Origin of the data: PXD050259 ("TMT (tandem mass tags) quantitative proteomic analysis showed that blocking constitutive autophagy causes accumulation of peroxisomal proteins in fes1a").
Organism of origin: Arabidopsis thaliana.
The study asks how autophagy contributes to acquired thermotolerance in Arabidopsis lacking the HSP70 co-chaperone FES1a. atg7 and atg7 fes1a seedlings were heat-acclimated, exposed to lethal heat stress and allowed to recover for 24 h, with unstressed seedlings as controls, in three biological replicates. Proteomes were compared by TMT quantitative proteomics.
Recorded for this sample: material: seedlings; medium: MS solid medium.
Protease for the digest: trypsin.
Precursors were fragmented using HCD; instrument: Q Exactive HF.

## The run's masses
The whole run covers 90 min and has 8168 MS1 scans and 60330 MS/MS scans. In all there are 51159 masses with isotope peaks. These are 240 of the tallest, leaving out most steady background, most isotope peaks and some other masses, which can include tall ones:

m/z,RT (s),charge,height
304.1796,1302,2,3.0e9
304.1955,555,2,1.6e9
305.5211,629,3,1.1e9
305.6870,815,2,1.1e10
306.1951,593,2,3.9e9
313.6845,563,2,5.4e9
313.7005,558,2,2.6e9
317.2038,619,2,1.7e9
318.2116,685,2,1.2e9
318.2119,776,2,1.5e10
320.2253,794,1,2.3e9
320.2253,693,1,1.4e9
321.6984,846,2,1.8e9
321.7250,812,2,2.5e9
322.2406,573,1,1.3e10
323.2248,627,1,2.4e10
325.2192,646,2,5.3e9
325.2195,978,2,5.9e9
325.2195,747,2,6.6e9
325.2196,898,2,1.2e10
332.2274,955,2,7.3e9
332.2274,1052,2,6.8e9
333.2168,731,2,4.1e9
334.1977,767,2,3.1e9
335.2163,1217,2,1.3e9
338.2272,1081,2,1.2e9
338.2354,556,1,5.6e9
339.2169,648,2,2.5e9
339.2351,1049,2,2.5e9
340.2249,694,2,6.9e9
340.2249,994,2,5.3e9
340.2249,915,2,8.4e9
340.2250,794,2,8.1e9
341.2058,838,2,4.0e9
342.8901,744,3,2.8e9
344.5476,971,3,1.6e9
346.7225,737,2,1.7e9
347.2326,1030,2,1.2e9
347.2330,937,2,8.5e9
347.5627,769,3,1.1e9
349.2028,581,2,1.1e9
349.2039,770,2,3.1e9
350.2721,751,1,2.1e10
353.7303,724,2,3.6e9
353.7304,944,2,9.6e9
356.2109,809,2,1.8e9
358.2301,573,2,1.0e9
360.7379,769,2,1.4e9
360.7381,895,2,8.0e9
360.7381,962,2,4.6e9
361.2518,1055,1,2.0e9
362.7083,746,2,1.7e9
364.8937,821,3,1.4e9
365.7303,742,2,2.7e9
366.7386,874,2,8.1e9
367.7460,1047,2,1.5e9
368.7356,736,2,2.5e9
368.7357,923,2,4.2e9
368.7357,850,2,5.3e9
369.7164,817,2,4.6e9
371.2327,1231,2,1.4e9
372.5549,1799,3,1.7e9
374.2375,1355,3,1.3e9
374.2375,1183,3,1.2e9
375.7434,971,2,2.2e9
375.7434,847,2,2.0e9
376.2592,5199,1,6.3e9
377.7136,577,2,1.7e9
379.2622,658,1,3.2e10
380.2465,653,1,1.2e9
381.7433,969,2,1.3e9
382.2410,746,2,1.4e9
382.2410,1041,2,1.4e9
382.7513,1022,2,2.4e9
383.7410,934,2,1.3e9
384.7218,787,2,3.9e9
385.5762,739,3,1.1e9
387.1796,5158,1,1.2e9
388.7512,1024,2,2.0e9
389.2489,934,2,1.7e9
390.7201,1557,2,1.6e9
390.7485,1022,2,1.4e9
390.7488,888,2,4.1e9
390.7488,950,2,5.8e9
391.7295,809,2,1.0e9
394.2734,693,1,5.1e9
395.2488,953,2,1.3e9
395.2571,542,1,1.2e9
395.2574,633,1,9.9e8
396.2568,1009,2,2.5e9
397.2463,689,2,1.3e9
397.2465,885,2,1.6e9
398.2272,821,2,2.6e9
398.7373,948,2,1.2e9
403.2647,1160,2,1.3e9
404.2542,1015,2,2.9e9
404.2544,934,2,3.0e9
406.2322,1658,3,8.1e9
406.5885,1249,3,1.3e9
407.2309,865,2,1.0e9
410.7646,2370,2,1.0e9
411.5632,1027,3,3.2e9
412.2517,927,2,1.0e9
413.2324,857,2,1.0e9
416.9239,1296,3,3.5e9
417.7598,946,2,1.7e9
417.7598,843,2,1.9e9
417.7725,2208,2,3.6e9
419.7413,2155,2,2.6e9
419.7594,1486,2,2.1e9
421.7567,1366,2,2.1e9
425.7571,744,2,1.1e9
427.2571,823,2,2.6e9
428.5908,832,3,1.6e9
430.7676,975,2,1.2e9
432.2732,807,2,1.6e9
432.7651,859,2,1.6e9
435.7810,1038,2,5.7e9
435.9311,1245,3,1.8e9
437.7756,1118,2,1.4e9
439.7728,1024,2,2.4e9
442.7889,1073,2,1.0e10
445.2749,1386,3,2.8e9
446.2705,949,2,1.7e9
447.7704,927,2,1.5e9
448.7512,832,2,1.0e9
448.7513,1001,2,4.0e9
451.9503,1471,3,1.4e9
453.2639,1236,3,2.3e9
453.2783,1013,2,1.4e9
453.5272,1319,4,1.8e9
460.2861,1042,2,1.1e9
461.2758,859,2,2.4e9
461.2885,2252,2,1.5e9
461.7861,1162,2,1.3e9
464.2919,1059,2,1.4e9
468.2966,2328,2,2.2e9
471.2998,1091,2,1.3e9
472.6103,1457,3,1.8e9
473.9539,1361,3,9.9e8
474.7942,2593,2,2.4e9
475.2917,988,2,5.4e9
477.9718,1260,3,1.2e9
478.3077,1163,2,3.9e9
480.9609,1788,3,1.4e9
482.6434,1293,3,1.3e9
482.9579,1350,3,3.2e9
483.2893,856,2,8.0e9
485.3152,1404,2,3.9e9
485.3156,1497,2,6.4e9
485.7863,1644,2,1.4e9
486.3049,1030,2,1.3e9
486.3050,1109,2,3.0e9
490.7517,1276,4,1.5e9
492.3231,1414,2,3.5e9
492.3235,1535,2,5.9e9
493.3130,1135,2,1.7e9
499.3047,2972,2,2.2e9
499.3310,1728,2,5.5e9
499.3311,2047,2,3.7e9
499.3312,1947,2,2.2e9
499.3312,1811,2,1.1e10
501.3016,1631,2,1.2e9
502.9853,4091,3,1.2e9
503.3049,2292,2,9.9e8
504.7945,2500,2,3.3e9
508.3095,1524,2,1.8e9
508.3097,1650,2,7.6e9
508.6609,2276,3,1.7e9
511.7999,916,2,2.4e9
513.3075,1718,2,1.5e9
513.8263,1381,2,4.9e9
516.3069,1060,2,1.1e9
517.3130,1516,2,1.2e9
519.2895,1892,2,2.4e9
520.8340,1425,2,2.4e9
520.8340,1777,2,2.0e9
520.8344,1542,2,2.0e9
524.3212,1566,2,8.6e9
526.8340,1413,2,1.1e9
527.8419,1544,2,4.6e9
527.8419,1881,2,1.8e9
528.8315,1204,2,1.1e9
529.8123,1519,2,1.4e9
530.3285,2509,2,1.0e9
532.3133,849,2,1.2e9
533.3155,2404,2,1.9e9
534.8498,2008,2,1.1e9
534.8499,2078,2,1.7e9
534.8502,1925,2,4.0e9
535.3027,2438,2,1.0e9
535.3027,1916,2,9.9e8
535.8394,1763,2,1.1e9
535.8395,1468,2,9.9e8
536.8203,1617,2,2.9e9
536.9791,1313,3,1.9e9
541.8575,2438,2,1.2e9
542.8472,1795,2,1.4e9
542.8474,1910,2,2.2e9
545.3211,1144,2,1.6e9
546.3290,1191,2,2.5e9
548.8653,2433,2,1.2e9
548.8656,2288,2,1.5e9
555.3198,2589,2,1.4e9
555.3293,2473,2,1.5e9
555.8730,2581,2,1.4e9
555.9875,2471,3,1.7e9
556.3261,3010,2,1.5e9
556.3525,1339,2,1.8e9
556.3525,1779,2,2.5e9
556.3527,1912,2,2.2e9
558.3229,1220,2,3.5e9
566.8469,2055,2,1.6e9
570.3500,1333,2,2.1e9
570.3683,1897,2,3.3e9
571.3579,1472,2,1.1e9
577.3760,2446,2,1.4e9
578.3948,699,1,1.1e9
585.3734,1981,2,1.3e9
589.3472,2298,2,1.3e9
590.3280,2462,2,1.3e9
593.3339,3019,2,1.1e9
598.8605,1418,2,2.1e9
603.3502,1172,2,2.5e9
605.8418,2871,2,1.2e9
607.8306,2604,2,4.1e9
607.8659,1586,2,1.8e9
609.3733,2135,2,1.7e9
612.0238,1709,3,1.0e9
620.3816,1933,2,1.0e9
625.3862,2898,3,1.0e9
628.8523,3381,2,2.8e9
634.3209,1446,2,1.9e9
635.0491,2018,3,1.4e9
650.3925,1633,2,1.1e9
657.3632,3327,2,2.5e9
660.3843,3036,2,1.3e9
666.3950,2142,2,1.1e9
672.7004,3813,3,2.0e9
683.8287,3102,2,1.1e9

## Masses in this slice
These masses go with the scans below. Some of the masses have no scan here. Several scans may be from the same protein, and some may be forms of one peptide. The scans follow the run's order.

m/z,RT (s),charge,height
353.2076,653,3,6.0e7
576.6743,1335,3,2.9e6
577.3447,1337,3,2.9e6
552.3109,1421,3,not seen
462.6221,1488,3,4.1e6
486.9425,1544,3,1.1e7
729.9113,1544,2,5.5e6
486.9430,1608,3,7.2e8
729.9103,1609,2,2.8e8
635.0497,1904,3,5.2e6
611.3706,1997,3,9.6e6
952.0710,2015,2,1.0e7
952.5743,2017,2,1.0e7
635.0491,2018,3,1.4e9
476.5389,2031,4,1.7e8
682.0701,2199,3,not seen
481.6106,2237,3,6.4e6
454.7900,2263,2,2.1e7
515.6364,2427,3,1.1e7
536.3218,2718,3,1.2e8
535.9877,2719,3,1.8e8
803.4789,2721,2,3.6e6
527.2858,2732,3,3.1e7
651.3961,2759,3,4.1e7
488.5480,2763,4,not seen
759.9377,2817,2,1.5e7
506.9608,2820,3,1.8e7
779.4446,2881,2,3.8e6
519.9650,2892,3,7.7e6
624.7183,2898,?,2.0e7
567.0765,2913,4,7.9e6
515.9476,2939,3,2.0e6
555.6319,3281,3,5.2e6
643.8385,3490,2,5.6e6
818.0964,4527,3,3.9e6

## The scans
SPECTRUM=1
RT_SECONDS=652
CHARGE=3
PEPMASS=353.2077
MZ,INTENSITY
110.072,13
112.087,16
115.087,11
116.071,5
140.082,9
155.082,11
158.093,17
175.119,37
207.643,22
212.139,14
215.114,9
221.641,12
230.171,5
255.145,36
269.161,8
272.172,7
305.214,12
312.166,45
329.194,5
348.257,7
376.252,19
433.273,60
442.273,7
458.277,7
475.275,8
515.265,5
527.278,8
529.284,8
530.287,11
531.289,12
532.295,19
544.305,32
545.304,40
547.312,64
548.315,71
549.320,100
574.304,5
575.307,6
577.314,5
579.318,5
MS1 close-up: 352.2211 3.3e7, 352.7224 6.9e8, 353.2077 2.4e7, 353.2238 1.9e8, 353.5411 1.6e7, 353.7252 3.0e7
Top hit: [+304.2071]-HASPSVR
Confidence: more likely than not
Source protein: CLIP-associated protein (CLASP, Q8RWY6), if the peptide is right
Marked peaks: Imm-H at 110.072; Imm-R-NH3 at 112.087; y1-NH3 at 158.093; y1 at 175.119; b1(2+) at 221.641; intact tag at 305.214; b1 at 442.273; y4 at 458.277; y5 at 545.304

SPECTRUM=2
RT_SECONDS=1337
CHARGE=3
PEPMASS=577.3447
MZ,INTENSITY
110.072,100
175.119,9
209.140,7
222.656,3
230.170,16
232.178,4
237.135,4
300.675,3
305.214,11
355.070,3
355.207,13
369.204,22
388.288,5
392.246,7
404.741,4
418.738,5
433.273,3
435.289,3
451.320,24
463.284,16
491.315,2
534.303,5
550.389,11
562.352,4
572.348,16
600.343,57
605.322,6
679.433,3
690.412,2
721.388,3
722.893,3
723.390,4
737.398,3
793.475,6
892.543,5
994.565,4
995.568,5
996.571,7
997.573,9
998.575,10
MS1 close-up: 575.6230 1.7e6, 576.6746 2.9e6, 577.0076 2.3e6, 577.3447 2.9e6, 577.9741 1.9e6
Top hit: [+304.2071]-SAHHVVNEVK[+304.2071] with an M+2 precursor
Confidence: almost certain
Source protein: CLIP-associated protein (CLASP, Q8RWY6)
Marked peaks: Imm-H at 110.072; int. HV-CO at 209.140; int. HV at 237.135; b3(2+) at 300.675; intact tag at 305.214; b4(2+) at 369.204; b1 at 392.246; b5(2+) at 418.738; a2 at 435.289; y1 at 451.320; b2 at 463.284; y2 at 550.389; a3 at 572.348; b3 at 600.343; y3 at 679.433; b4 at 737.398; y4 at 793.475; y5 at 892.543

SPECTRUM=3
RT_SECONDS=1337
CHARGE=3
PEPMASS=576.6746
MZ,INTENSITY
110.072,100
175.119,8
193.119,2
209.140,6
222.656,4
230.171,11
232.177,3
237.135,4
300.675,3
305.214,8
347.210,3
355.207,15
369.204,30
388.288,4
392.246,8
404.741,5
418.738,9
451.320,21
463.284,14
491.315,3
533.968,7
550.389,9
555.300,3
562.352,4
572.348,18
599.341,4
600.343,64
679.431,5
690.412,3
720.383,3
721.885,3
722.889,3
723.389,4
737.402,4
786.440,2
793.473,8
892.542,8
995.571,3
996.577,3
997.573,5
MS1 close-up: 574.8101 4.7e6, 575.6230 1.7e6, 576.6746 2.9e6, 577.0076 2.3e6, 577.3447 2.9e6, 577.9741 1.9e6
Top hit: [+304.2071]-SAHHVVNEVK[+304.2071]
Confidence: almost certain
Source protein: CLIP-associated protein (CLASP, Q8RWY6)
Marked peaks: Imm-H at 110.072; int. HV-CO at 209.140; int. HV at 237.135; b3(2+) at 300.675; intact tag at 305.214; b4(2+) at 369.204; b1 at 392.246; b5(2+) at 418.738; y1 at 451.320; b2 at 463.284; y2 at 550.389; a3 at 572.348; b3 at 600.343; y3 at 679.431; b4 at 737.402; y4 at 793.473; y5 at 892.542

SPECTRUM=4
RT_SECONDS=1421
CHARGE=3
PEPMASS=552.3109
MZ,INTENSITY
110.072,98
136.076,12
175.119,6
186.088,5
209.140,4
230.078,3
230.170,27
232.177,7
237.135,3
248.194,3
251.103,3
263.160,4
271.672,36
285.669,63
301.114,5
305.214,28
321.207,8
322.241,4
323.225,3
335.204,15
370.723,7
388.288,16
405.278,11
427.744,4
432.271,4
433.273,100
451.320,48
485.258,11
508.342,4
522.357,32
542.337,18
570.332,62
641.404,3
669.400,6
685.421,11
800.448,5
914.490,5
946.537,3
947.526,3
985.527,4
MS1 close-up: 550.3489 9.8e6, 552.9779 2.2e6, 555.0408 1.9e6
Top hit: [+304.2071]-QHVANDYAK[+304.2071] with an M+1 precursor
Confidence: almost certain
Source protein: Probable alpha-mannosidase At5g13980 (At5g13980, Q8LPJ3)
Marked peaks: Imm-H at 110.072; Imm-Y at 136.076; int. AN at 186.088; int. HV-CO at 209.140; int. ND at 230.078; int. HV at 237.135; b2(2+) at 285.669; int. AND at 301.114; intact tag at 305.214; b3(2+) at 335.204; b4(2+) at 370.723; a1 at 405.278; b5(2+) at 427.744; b1 at 433.273; y1 at 451.320; b6(2+) at 485.258; y2 at 522.357; a2 at 542.337; b2 at 570.332; a3 at 641.404; b3 at 669.400; y3 at 685.421; y4 at 800.448; y5 at 914.490; y6 at 985.527

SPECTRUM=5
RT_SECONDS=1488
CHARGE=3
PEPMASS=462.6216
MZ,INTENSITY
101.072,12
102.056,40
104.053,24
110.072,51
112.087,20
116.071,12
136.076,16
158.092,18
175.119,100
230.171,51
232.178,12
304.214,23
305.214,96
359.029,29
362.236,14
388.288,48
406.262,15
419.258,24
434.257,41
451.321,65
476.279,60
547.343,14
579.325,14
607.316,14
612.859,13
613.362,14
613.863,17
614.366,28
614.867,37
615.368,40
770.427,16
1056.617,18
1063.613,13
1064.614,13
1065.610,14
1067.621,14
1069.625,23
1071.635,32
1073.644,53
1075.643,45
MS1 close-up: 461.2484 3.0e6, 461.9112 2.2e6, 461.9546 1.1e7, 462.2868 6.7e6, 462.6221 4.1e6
Top hit: no peptide assigned

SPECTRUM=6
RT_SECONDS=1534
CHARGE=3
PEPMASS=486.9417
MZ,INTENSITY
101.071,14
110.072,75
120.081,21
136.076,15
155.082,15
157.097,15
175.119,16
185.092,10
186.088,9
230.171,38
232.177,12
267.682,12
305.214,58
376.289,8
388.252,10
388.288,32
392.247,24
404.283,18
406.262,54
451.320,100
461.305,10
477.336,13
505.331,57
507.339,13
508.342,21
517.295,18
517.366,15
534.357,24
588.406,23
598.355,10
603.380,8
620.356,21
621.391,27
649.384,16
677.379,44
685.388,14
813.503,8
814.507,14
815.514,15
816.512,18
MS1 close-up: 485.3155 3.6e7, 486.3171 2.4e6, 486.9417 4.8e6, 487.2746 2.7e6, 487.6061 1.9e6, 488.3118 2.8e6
Top hit: [+304.2071]-TVDGPSM[+15.9949]K[+304.2071]
Confidence: almost certain
Source protein: Glyceraldehyde-3-phosphate dehydrogenase GAPC1, cytosolic (GAPC1, P25858) (or a close relative)
Marked peaks: intact tag at 305.214; b1 at 406.262; y1 at 451.320; a2 at 477.336; b2 at 505.331; y2-CH4SO at 534.357; y2 at 598.355; b3 at 620.356; y3-CH4SO at 621.391; a4 at 649.384; b4 at 677.379; y3 at 685.388

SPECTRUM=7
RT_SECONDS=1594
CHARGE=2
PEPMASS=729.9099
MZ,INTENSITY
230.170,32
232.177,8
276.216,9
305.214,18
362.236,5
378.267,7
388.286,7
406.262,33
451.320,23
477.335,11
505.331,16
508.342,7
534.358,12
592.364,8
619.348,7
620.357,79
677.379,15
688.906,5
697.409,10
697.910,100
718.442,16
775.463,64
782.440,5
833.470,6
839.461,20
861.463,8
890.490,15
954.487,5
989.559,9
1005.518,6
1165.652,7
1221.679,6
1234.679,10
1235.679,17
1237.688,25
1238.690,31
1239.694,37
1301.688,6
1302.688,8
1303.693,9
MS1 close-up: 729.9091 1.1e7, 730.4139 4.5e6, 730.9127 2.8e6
Same neutral mass as scan 6, in a different charge state. The peaks in common include that scan's b1, b2, b3, b4 and y1.
Top hit: [+304.2071]-TVDGPSM[+15.9949]K[+304.2071]
Confidence: almost certain
Source protein: Glyceraldehyde-3-phosphate dehydrogenase GAPC1, cytosolic (GAPC1, P25858) (or a close relative)
Marked peaks: intact tag at 305.214; a1 at 378.267; b1 at 406.262; y1 at 451.320; a2 at 477.335; b2 at 505.331; y2-CH4SO at 534.358; a3 at 592.364; b3 at 620.357; b4 at 677.379; prec-CH4SO(2+) at 697.910; y4-CH4SO at 718.442; y5-CH4SO at 775.463; y4 at 782.440; a6 at 833.470; y5 at 839.461; b6 at 861.463; y6-CH4SO at 890.490; y6 at 954.487; y7-CH4SO at 989.559

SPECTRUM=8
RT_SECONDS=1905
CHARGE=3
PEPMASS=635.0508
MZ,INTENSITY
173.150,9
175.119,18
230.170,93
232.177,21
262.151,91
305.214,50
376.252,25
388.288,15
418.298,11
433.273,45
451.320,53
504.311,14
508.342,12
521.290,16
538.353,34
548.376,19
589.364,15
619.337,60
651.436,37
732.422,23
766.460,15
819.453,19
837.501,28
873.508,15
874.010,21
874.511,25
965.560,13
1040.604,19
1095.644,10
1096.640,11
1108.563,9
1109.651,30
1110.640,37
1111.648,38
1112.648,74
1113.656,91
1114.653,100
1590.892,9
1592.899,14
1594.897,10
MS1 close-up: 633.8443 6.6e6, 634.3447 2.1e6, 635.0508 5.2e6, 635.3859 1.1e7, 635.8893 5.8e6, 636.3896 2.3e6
Top hit: [+304.2071]-AIK[+304.2071]EESEGK[+304.2071]
Confidence: more likely than not
Alternative assignments: [+304.2071]-LEPSAAQLHLSK[+304.2071] with an M+1 precursor (less likely)
Source protein: Glyceraldehyde-3-phosphate dehydrogenase GAPC1, cytosolic (GAPC1, P25858) (or a close relative), if the peptide is right
Marked peaks (top candidate): intact tag at 305.214; b1 at 376.252; y1 at 451.320; y2 at 508.342

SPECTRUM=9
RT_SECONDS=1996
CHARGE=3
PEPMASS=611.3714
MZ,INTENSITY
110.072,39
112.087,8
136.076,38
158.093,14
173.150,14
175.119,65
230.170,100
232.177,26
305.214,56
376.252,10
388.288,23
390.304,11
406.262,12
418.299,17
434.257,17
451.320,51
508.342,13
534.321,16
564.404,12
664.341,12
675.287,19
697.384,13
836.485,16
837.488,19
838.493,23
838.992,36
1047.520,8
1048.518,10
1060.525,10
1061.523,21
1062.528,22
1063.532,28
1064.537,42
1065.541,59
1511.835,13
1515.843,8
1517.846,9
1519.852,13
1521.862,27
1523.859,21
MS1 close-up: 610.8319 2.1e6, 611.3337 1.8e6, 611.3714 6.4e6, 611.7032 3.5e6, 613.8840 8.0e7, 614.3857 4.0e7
Top hit: [+304.2071]-EESEGK[+304.2071]LK[+304.2071]
Confidence: about even
Source protein: Glyceraldehyde-3-phosphate dehydrogenase GAPC1, cytosolic (GAPC1, P25858), if the peptide is right
Marked peaks: intact tag at 305.214; a1 at 406.262; b1 at 434.257; y1 at 451.320; y2 at 564.404

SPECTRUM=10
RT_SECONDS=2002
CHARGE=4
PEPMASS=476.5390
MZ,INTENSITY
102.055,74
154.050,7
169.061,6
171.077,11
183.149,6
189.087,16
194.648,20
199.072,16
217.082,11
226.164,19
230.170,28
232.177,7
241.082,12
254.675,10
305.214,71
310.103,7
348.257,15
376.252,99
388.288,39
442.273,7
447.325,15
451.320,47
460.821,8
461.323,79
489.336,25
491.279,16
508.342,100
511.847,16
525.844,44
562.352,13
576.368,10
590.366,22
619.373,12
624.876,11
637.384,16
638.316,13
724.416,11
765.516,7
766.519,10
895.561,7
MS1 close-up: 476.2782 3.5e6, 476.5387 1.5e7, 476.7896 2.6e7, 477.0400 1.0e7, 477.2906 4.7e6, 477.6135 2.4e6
Top hit: [+304.2071]-AIK[+304.2071]EESEGK[+304.2071]
Confidence: almost certain
Source protein: Glyceraldehyde-3-phosphate dehydrogenase GAPC1, cytosolic (GAPC1, P25858) (or a close relative)
Marked peaks: Imm-E at 102.055; int. ES-CO at 189.087; int. ES-H2O at 199.072; int. ES at 217.082; y1(2+) at 226.164; y2(2+) at 254.675; intact tag at 305.214; a1 at 348.257; b1 at 376.252; y1 at 451.320; b3(2+) at 461.323; b2 at 489.336; y2 at 508.342; b4(2+) at 525.844; int. K[+304.2071]E at 562.352; b5(2+) at 590.366; y3-H2O at 619.373; b6-H2O(2+) at 624.876; y3 at 637.384; y4 at 724.416

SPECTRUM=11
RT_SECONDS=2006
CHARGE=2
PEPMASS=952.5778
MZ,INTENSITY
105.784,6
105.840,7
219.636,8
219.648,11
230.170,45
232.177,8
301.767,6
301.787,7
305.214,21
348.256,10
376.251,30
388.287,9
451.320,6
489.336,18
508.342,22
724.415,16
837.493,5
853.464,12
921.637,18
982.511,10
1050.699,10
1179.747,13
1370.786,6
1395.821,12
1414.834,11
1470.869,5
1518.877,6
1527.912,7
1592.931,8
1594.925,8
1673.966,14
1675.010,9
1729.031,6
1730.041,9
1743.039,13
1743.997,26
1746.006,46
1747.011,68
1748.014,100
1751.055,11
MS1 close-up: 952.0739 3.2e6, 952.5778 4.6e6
Top hit: [+304.2071]-AIK[+304.2071]EESEGK[+304.2071] with an M+1 precursor
Confidence: almost certain
Source protein: Glyceraldehyde-3-phosphate dehydrogenase GAPC1, cytosolic (GAPC1, P25858) (or a close relative)
Marked peaks: intact tag at 305.214; a1 at 348.256; b1 at 376.251; y1 at 451.320; b2 at 489.336; y2 at 508.342; y4 at 724.415; y5 at 853.464; b3 at 921.637; y6 at 982.511; b4 at 1050.699; b7 at 1395.821; y8 at 1527.912

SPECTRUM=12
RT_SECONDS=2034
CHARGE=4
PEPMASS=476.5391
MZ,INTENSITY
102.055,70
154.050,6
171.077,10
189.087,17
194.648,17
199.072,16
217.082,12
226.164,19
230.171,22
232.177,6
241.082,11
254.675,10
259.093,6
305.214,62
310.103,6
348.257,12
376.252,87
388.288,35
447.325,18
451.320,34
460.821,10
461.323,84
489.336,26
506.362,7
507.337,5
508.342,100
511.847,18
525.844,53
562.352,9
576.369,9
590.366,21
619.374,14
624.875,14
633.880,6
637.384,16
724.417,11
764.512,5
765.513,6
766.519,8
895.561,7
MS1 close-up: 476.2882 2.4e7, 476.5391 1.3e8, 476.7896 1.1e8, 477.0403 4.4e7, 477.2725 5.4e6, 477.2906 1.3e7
The same precursor as scan 10. Shared peaks include scan 10's b4(2+), b5(2+), y1, y1(2+), y2, y2(2+), y3 and y4.
Top hit: [+304.2071]-AIK[+304.2071]EESEGK[+304.2071]
Confidence: almost certain
Source protein: Glyceraldehyde-3-phosphate dehydrogenase GAPC1, cytosolic (GAPC1, P25858) (or a close relative)
Marked peaks: Imm-E at 102.055; int. ES-CO at 189.087; int. ES-H2O at 199.072; int. ES at 217.082; y1(2+) at 226.164; int. EE-H2O at 241.082; y2(2+) at 254.675; int. EE at 259.093; intact tag at 305.214; a1 at 348.257; b1 at 376.252; y1 at 451.320; b3(2+) at 461.323; b2 at 489.336; y2 at 508.342; b4(2+) at 525.844; int. K[+304.2071]E at 562.352; b5(2+) at 590.366; y3-H2O at 619.374; b6-H2O(2+) at 624.875; b6(2+) at 633.880; y3 at 637.384; y4 at 724.417

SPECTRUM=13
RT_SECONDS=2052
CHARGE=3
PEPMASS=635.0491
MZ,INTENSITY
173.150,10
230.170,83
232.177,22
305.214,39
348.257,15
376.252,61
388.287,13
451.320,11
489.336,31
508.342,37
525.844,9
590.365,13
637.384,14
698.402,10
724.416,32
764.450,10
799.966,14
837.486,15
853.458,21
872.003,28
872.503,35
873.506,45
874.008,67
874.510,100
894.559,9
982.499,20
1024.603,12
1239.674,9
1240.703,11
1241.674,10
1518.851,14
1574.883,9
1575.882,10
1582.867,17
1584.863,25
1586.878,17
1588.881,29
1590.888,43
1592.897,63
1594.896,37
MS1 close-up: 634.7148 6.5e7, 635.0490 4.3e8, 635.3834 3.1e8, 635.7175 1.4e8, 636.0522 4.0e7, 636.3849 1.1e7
Same neutral mass as scan 10, in a different charge state. The peaks in common include that scan's b1, b2, b4(2+), b5(2+), y1, y2, y3 and y4.
Top hit: [+304.2071]-AIK[+304.2071]EESEGK[+304.2071]
Confidence: almost certain
Source protein: Glyceraldehyde-3-phosphate dehydrogenase GAPC1, cytosolic (GAPC1, P25858) (or a close relative)
Marked peaks: intact tag at 305.214; a1 at 348.257; b1 at 376.252; y1 at 451.320; b2 at 489.336; y2 at 508.342; b4(2+) at 525.844; b5(2+) at 590.365; y3 at 637.384; b7(2+) at 698.402; y4 at 724.416; y8(2+) at 764.450; y5 at 853.458; y6 at 982.499

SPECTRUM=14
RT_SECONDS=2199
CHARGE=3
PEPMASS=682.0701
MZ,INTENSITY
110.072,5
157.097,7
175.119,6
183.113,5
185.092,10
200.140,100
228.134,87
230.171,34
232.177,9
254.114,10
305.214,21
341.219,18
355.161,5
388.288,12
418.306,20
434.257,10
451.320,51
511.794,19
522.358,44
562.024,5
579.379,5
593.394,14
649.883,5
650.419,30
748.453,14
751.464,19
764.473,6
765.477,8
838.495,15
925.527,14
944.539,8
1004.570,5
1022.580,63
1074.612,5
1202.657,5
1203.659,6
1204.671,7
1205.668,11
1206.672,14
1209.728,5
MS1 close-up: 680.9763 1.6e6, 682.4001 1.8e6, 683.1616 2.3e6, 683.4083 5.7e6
Top hit: [+304.2071]-AASFNIIPSSTGAAK[+304.2071] with an M+1 precursor
Confidence: more likely than not
Alternative assignments: [+304.2071]-AASFN[+0.9840]IIPSSTGAAK[+304.2071] (less likely)
Source protein: Glyceraldehyde-3-phosphate dehydrogenase GAPC1, cytosolic (GAPC1, P25858) (or a close relative)
Marked peaks (top candidate): intact tag at 305.214; int. NII at 341.219; y1 at 451.320; y8(2+) at 511.794; y2 at 522.358; y3 at 593.394; y4 at 650.419; y5 at 751.464; y6 at 838.495; y7 at 925.527; b7-NH3 at 1004.570; y8 at 1022.580

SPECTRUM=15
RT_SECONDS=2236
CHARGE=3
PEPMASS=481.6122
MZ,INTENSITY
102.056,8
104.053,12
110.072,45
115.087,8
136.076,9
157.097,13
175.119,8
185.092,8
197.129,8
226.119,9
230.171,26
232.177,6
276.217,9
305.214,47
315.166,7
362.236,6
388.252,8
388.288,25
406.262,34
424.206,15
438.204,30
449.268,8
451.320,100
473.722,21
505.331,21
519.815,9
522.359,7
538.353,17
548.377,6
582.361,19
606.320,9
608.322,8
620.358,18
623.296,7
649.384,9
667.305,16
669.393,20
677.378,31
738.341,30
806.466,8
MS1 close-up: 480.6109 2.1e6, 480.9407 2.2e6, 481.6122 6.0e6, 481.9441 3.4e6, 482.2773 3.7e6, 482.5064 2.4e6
Compared with scan 6, the neutral mass is about 15.99 Da lighter. The peaks in common include scan 6's b1, b2, b3, b4 and y1. Moved by the same mass: scan 6's y2 to 582.361, y3 to 669.393.
Top hit: [+304.2071]-TVDGPSMK[+304.2071]
Confidence: almost certain
Source protein: Glyceraldehyde-3-phosphate dehydrogenase GAPC1, cytosolic (GAPC1, P25858) (or a close relative)
Marked peaks: Imm-M at 104.053; intact tag at 305.214; b1 at 406.262; y1 at 451.320; b2 at 505.331; y2 at 582.361; b3 at 620.358; a4 at 649.384; y3 at 669.393; b4 at 677.378

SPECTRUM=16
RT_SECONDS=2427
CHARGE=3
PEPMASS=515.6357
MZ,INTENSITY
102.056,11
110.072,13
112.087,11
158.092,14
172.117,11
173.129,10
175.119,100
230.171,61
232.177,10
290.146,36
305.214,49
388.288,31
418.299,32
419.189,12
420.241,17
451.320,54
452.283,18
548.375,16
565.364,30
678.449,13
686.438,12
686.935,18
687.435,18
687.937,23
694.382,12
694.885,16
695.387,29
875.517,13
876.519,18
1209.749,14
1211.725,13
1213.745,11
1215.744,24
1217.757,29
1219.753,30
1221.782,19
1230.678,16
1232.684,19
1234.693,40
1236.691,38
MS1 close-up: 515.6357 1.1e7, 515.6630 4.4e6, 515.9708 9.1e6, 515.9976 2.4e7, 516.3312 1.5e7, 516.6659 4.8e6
Top hit: [+304.2071]-FIK[+304.2071]EEDR
Confidence: almost certain
Source protein: 16S rRNA processing protein RimM family (C24_LOCUS24707, A0A5S9YCN4)
Marked peaks: Imm-E at 102.056; Imm-R-NH3 at 112.087; y1-NH3 at 158.092; y1 at 175.119; y2 at 290.146; intact tag at 305.214; y3 at 419.189; b1 at 452.283; b2 at 565.364

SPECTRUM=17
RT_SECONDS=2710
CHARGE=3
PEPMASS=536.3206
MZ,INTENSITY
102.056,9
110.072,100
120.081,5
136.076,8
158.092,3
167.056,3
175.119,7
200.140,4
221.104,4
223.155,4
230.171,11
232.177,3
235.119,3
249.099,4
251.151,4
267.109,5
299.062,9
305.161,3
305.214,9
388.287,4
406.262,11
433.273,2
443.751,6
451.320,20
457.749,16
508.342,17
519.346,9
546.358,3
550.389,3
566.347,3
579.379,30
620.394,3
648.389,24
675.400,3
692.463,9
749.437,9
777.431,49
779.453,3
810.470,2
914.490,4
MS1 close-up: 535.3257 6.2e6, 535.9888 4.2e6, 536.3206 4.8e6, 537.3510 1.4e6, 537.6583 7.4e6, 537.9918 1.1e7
Top hit: [+304.2071]-TLEEHLAGK[+304.2071] with an M+1 precursor
Confidence: almost certain
Source protein: Elongation factor 1-beta 1 (At5g12110, Q84WM9)
Marked peaks: Imm-E at 102.056; Imm-H at 110.072; int. HL-CO at 223.155; int. EH-H2O at 249.099; int. HL at 251.151; int. EH at 267.109; intact tag at 305.214; b1 at 406.262; y1 at 451.320; b5(2+) at 457.749; y2 at 508.342; b2 at 519.346; y3 at 579.379; a3 at 620.394; b3 at 648.389; y4 at 692.463; a4 at 749.437; b4 at 777.431; b5 at 914.490

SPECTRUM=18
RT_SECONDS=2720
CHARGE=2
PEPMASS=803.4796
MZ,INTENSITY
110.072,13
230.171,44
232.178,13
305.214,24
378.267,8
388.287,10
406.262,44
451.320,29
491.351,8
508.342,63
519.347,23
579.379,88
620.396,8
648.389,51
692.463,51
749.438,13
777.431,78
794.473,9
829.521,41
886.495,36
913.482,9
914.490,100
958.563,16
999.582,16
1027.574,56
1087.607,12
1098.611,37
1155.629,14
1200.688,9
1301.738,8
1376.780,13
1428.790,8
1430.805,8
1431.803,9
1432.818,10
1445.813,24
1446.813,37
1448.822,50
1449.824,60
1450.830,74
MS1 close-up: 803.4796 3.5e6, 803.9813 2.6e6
Top hit: [+304.2071]-TLEEHLAGK[+304.2071]
Confidence: almost certain
Source protein: Elongation factor 1-beta 1 (At5g12110, Q84WM9)
Marked peaks: Imm-H at 110.072; intact tag at 305.214; a1 at 378.267; b1 at 406.262; y1 at 451.320; a2 at 491.351; y2 at 508.342; b2 at 519.347; y3 at 579.379; a3 at 620.396; b3 at 648.389; y4 at 692.463; a4 at 749.438; b4 at 777.431; prec-H2O(2+) at 794.473; y5 at 829.521; a5 at 886.495; b5 at 914.490; y6 at 958.563; a6 at 999.582; b6 at 1027.574; y7 at 1087.607; b7 at 1098.611; b8 at 1155.629; y8 at 1200.688

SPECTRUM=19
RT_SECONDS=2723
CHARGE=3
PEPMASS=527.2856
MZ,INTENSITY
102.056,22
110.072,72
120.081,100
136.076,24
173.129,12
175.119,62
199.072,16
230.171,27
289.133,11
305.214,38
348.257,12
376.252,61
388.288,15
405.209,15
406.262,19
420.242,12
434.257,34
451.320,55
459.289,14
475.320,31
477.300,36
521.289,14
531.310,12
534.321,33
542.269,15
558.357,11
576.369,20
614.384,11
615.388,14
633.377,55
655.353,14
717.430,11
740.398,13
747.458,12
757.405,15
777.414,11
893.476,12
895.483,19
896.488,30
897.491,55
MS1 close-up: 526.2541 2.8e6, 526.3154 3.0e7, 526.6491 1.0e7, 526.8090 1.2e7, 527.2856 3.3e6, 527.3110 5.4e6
Top hit: [+304.2071]-AVTFSDLHTER
Confidence: almost certain
Source protein: Elongation factor 1-beta 1 (At5g12110, Q84WM9)
Marked peaks: Imm-E at 102.056; Imm-H at 110.072; Imm-F at 120.081; y1 at 175.119; intact tag at 305.214; a1 at 348.257; b1 at 376.252; y3 at 405.209; b2 at 475.320; y4 at 542.269; b3-H2O at 558.357; b3 at 576.369; y5 at 655.353

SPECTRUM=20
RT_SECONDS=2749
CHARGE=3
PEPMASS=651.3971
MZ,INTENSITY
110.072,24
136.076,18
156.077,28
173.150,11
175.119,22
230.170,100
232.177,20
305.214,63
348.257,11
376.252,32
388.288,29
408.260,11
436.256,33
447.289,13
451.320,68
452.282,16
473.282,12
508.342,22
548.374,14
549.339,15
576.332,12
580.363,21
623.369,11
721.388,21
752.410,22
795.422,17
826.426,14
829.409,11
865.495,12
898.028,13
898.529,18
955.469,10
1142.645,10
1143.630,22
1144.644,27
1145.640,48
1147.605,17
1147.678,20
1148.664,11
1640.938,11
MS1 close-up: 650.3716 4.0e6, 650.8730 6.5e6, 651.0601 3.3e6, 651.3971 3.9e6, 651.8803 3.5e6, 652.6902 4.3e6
Top hit: [+304.2071]-AATYDEIK[+304.2071]K[+304.2071] with an M+1 precursor
Confidence: almost certain
Source protein: Glyceraldehyde-3-phosphate dehydrogenase GAPC1, cytosolic (GAPC1, P25858) (or a close relative)
Marked peaks: Imm-Y at 136.076; intact tag at 305.214; a1 at 348.257; b1 at 376.252; b2 at 447.289; y1 at 451.320; b5 at 826.426; b6 at 955.469

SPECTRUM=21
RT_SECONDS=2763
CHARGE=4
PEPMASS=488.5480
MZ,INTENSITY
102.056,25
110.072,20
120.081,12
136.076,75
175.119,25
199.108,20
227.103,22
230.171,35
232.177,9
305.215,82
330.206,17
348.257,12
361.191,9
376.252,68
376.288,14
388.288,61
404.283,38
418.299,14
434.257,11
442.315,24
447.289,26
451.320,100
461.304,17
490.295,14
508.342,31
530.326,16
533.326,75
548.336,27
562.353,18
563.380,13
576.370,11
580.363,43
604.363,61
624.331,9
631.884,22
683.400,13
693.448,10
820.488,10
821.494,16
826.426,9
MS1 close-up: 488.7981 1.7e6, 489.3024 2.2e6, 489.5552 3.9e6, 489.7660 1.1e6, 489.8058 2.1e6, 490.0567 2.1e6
Top hit: [+304.2071]-AATYDEIK[+304.2071]K[+304.2071]
Confidence: almost certain
Source protein: Glyceraldehyde-3-phosphate dehydrogenase GAPC1, cytosolic (GAPC1, P25858) (or a close relative)
Marked peaks: Imm-E at 102.056; Imm-Y at 136.076; intact tag at 305.215; a1 at 348.257; b1 at 376.252; y2(2+) at 442.315; b2 at 447.289; y1 at 451.320; b3-H2O at 530.326; b3 at 548.336; y4(2+) at 563.380; b5 at 826.426

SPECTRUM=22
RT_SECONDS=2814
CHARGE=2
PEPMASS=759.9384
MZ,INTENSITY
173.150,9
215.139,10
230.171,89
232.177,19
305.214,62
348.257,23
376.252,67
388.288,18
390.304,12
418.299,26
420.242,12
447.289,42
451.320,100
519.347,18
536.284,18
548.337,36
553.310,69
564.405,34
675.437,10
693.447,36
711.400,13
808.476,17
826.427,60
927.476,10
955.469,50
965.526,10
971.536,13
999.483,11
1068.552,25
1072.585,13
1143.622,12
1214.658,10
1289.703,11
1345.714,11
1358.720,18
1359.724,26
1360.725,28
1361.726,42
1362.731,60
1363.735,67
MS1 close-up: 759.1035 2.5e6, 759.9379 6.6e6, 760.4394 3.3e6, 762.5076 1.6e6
Relative to scan 21, the neutral mass is about 432.30 Da lighter. Recurring here: scan 21's b1, b2, b3, b5 and y1.
Top hit: [+304.2071]-AATYDEIK[+304.2071]
Confidence: almost certain
Source protein: Glyceraldehyde-3-phosphate dehydrogenase GAPC1, cytosolic (GAPC1, P25858) (or a close relative)
Marked peaks: intact tag at 305.214; a1 at 348.257; b1 at 376.252; b2 at 447.289; y1 at 451.320; b3 at 548.337; y2 at 564.405; y3-H2O at 675.437; y3 at 693.447; b4 at 711.400; y4 at 808.476; b5 at 826.427; a6 at 927.476; b6 at 955.469; y5 at 971.536; b7 at 1068.552; y6 at 1072.585; y7 at 1143.622

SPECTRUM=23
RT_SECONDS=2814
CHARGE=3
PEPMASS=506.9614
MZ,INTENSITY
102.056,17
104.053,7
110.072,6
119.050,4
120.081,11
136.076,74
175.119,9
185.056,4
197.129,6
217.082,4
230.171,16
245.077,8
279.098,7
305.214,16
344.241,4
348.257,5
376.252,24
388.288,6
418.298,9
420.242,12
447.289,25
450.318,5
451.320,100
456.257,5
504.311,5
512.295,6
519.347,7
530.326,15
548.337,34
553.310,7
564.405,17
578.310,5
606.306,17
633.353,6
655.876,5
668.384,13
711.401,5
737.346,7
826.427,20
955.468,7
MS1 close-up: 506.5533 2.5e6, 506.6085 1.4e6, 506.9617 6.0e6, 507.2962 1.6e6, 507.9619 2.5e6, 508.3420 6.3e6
The same neutral mass as scan 22, at another charge and at about the same time. Recurring here: that scan's b1, b2, b3, b4, b5, b6, y1 and y2.
Top hit: [+304.2071]-AATYDEIK[+304.2071]
Confidence: almost certain
Source protein: Glyceraldehyde-3-phosphate dehydrogenase GAPC1, cytosolic (GAPC1, P25858) (or a close relative)
Marked peaks: Imm-E at 102.056; Imm-Y at 136.076; int. DE-CO at 217.082; int. DE at 245.077; int. YD at 279.098; intact tag at 305.214; a1 at 348.257; b1 at 376.252; b2 at 447.289; y1 at 451.320; b3-H2O at 530.326; b3 at 548.337; y2 at 564.405; b4 at 711.401; b5 at 826.427; b6 at 955.468

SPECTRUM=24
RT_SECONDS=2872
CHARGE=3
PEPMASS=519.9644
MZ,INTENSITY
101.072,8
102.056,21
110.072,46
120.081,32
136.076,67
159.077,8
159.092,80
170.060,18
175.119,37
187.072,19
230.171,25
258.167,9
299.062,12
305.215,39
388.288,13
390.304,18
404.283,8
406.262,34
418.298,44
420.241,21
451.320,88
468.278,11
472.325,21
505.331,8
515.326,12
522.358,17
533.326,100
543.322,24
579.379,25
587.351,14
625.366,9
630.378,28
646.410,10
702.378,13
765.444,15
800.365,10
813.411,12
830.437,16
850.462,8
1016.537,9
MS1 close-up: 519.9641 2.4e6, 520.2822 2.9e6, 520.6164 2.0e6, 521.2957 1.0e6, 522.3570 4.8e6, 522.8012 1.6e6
Top hit: [+304.2071]-IDPYGEGAK[+304.2071]
Confidence: almost certain
Source protein: Probable alpha-mannosidase At5g13980 (At5g13980, Q8LPJ3)
Marked peaks: Imm-E at 102.056; Imm-Y at 136.076; int. GE-CO at 159.077; int. GE at 187.072; intact tag at 305.215; a1 at 390.304; b1 at 418.298; y1 at 451.320; a2 at 505.331; y2 at 522.358; b2 at 533.326; y3 at 579.379; b3 at 630.378; y5 at 765.444; b5 at 850.462

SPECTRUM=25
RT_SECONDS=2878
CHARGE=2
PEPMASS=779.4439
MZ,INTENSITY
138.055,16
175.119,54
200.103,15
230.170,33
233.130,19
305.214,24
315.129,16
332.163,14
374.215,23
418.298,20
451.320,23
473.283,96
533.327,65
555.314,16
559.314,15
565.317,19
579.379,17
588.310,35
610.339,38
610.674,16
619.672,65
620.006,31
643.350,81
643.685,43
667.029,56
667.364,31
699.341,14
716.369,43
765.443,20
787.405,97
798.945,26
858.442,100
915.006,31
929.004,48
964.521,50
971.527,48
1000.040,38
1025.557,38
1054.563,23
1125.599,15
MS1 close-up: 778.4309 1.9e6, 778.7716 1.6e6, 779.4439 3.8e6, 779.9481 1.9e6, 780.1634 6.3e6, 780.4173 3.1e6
The same neutral mass as scan 24, in a different charge state and at about the same time. Recurring here: scan 24's b1, b2, y1, y3 and y5.
Top hit: [+304.2071]-IDPYGEGAK[+304.2071]
Confidence: highly likely
Source protein: Probable alpha-mannosidase At5g13980 (At5g13980, Q8LPJ3)
Marked peaks: intact tag at 305.214; b1 at 418.298; y1 at 451.320; b2 at 533.327; y3 at 579.379; y5 at 765.443; y7 at 1025.557

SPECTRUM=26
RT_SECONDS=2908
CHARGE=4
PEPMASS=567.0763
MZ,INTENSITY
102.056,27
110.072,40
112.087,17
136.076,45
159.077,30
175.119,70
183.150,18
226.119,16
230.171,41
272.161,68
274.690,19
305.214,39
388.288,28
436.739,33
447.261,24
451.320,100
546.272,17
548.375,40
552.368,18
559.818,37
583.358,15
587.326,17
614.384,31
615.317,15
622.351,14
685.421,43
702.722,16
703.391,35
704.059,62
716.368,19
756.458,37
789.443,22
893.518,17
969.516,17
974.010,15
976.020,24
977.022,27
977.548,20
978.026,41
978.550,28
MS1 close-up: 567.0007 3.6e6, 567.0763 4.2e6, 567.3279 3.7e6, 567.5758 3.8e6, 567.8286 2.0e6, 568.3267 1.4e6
Top hit: [+304.2071]-GK[+304.2071]LEELDRENLANR
Confidence: highly likely
Source protein: Syntaxin-132 (SYP132, Q8VZU2)
Marked peaks: Imm-E at 102.056; Imm-R-NH3 at 112.087; y1 at 175.119; intact tag at 305.214; y7(2+) at 436.739; b5(2+) at 583.358; y5 at 587.326; y10(2+) at 615.317; y6 at 716.368

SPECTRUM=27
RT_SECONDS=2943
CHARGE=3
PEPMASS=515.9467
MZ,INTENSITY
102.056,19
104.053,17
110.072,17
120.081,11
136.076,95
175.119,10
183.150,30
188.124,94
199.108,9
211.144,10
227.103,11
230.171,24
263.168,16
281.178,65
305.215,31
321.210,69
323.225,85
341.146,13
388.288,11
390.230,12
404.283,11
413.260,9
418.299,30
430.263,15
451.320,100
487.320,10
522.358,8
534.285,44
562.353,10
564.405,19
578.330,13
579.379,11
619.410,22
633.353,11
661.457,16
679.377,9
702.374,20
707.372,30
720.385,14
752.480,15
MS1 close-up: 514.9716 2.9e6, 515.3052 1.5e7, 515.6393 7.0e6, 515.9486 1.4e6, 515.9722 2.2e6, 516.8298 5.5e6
Top hit: [+304.2071]-LC[+57.0215]EMEQK[+304.2071]
Confidence: more likely than not
Source protein: 16S rRNA processing protein RimM family (C24_LOCUS24707, A0A5S9YCN4), if the peptide is right
Marked peaks: Imm-E at 102.056; Imm-M at 104.053; intact tag at 305.215; b1 at 418.299; y1 at 451.320; y2-NH3 at 562.353; b2 at 578.330; y2 at 579.379; a3 at 679.377; b3 at 707.372

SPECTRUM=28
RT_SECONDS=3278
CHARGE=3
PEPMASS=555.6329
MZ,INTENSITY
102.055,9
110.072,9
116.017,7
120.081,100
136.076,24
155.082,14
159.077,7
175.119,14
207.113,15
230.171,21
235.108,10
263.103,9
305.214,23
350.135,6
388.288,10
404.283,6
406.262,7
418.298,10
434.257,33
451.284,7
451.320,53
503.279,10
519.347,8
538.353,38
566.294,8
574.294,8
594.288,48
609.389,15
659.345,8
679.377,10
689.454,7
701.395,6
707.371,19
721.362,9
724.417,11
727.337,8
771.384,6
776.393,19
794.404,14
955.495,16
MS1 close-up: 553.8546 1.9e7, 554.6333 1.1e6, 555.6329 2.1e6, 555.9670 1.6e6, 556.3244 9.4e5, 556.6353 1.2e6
Top hit: [+304.2071]-EC[+57.0215]LSFDASK[+304.2071]
Confidence: almost certain
Source protein: 16S rRNA processing protein RimM family (C24_LOCUS24707, A0A5S9YCN4)
Marked peaks: Imm-E at 102.055; Imm-F at 120.081; int. AS at 159.077; int. SF-CO at 207.113; int. SF at 235.108; int. FD at 263.103; intact tag at 305.214; int. SFD at 350.135; a1 at 406.262; b1 at 434.257; y1 at 451.320; y2 at 538.353; a2 at 566.294; b2 at 594.288; y3 at 609.389; a3 at 679.377; b3 at 707.371; y4 at 724.417; b4-H2O at 776.393; b4 at 794.404

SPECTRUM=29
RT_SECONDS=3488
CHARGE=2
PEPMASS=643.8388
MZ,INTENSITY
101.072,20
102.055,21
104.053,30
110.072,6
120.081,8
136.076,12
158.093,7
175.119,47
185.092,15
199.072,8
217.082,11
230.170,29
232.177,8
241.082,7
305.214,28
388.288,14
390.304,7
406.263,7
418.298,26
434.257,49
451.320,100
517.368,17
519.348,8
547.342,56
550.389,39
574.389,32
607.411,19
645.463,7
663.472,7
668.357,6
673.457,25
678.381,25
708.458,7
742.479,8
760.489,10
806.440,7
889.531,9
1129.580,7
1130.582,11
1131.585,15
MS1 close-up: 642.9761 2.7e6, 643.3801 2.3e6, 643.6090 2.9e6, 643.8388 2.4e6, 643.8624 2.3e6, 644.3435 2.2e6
Top hit: [+304.2071]-EFSVMVDR
Confidence: highly likely
Source protein: Probable alpha-mannosidase At5g13980 (At5g13980, Q8LPJ3)
Marked peaks: Imm-E at 102.055; Imm-M at 104.053; Imm-F at 120.081; y1-NH3 at 158.093; y1 at 175.119; intact tag at 305.214; a1 at 406.263; b1 at 434.257; b3 at 668.357

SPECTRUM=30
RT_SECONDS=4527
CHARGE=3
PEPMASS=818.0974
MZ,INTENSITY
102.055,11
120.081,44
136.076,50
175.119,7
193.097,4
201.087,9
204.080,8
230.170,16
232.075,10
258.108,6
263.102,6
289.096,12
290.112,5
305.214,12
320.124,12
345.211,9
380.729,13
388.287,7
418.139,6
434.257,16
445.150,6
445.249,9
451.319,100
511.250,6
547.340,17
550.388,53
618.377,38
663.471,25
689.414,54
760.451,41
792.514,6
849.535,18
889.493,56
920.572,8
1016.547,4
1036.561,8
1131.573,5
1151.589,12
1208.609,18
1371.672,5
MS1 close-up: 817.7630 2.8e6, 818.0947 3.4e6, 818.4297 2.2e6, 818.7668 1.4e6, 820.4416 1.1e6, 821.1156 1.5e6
Top hit: [+304.2071]-ELAAAEFDGYC[+57.0215]AGELVK[+304.2071] with an M+1 precursor
Confidence: almost certain
Source protein: Nucleoid-associated protein At2g24020, chloroplastic (STIC2, O82230)
Marked peaks: Imm-E at 102.055; Imm-F at 120.081; Imm-Y at 136.076; int. AE at 201.087; int. C[+57.0215]A-CO at 204.080; int. C[+57.0215]A at 232.075; int. AGE at 258.108; int. FD at 263.102; int. C[+57.0215]AG at 289.096; intact tag at 305.214; int. FDG at 320.124; int. C[+57.0215]AGE at 418.139; b1 at 434.257; y1 at 451.319; b2 at 547.340; y2 at 550.388; b3 at 618.377; y3 at 663.471; b4 at 689.414; b5 at 760.451; y4 at 792.514; y5 at 849.535; b6 at 889.493; y6 at 920.572; b7 at 1036.561; b8 at 1151.589; b9 at 1208.609; b10 at 1371.672

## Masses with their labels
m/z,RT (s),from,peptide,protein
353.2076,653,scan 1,[+304.2071]-HASPSVR (uncertain),"CLASP, if the peptide is right"
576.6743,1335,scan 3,[+304.2071]-SAHHVVNEVK[+304.2071],CLASP
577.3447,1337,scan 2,[+304.2071]-SAHHVVNEVK[+304.2071] with an M+2 precursor,CLASP
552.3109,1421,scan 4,[+304.2071]-QHVANDYAK[+304.2071] with an M+1 precursor,At5g13980
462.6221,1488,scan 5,unlabelled,-
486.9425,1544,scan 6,[+304.2071]-TVDGPSM[+15.9949]K[+304.2071],GAPC1 (or a close relative)
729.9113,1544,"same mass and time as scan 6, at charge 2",[+304.2071]-TVDGPSM[+15.9949]K[+304.2071],GAPC1 (or a close relative)
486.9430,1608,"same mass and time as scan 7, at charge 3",[+304.2071]-TVDGPSM[+15.9949]K[+304.2071],GAPC1 (or a close relative)
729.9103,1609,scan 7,[+304.2071]-TVDGPSM[+15.9949]K[+304.2071],GAPC1 (or a close relative)
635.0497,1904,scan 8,[+304.2071]-AIK[+304.2071]EESEGK[+304.2071] (uncertain),"GAPC1 (or a close relative), if the peptide is right"
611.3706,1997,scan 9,[+304.2071]-EESEGK[+304.2071]LK[+304.2071] (uncertain),"GAPC1, if the peptide is right"
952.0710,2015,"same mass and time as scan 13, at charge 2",[+304.2071]-AIK[+304.2071]EESEGK[+304.2071],GAPC1 (or a close relative)
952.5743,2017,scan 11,[+304.2071]-AIK[+304.2071]EESEGK[+304.2071] with an M+1 precursor,GAPC1 (or a close relative)
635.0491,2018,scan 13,[+304.2071]-AIK[+304.2071]EESEGK[+304.2071],GAPC1 (or a close relative)
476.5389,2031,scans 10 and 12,[+304.2071]-AIK[+304.2071]EESEGK[+304.2071],GAPC1 (or a close relative)
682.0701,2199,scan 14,[+304.2071]-AASFNIIPSSTGAAK[+304.2071] with an M+1 precursor (uncertain),GAPC1 (or a close relative)
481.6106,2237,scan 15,[+304.2071]-TVDGPSMK[+304.2071],GAPC1 (or a close relative)
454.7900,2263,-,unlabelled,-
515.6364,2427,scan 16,[+304.2071]-FIK[+304.2071]EEDR,16S rRNA processing protein RimM family (A0A5S9YCN4)
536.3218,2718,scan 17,[+304.2071]-TLEEHLAGK[+304.2071] with an M+1 precursor,At5g12110
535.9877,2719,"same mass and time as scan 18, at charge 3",[+304.2071]-TLEEHLAGK[+304.2071],At5g12110
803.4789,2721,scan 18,[+304.2071]-TLEEHLAGK[+304.2071],At5g12110
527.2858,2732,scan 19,[+304.2071]-AVTFSDLHTER,At5g12110
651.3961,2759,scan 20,[+304.2071]-AATYDEIK[+304.2071]K[+304.2071] with an M+1 precursor,GAPC1 (or a close relative)
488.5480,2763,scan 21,[+304.2071]-AATYDEIK[+304.2071]K[+304.2071],GAPC1 (or a close relative)
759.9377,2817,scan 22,[+304.2071]-AATYDEIK[+304.2071],GAPC1 (or a close relative)
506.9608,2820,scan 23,[+304.2071]-AATYDEIK[+304.2071],GAPC1 (or a close relative)
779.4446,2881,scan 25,[+304.2071]-IDPYGEGAK[+304.2071],At5g13980
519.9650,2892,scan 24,[+304.2071]-IDPYGEGAK[+304.2071],At5g13980
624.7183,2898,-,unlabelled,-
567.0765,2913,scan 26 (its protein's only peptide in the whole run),[+304.2071]-GK[+304.2071]LEELDRENLANR,SYP132 (rests on one peptide)
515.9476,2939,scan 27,[+304.2071]-LC[+57.0215]EMEQK[+304.2071] (uncertain),"16S rRNA processing protein RimM family (A0A5S9YCN4), if the peptide is right"
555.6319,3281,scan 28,[+304.2071]-EC[+57.0215]LSFDASK[+304.2071],16S rRNA processing protein RimM family (A0A5S9YCN4)
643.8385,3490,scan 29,[+304.2071]-EFSVMVDR,At5g13980
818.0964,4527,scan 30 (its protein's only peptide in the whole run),[+304.2071]-ELAAAEFDGYC[+57.0215]AGELVK[+304.2071] with an M+1 precursor,STIC2 (rests on one peptide)

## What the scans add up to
- Scans 4, 24, 25 and 29: 3 peptides of Probable alpha-mannosidase At5g13980 (At5g13980, Q8LPJ3). These scans cover residues 419-427, 783-790 and 845-853 of its 1024 residues.
- Scans 6, 7, 10, 11, 12, 13, 14, 15, 20, 21, 22 and 23: 5 peptides of Glyceraldehyde-3-phosphate dehydrogenase GAPC1, cytosolic (GAPC1, P25858). These scans cover residues 191-198, 205-219 and 256-273 of its 338 residues. Each could also come from a close relative. Scans 8 and 9 may belong here too.
- Scans 16 and 28: 2 peptides of 16S rRNA processing protein RimM family (C24_LOCUS24707, A0A5S9YCN4). These scans cover residues 371-379 and 435-441 of its 695 residues. Scan 27 may belong here too.
- Scans 17, 18 and 19: 2 peptides of Elongation factor 1-beta 1 (At5g12110, Q84WM9). These scans cover residues 2-12 and 16-24 of its 228 residues.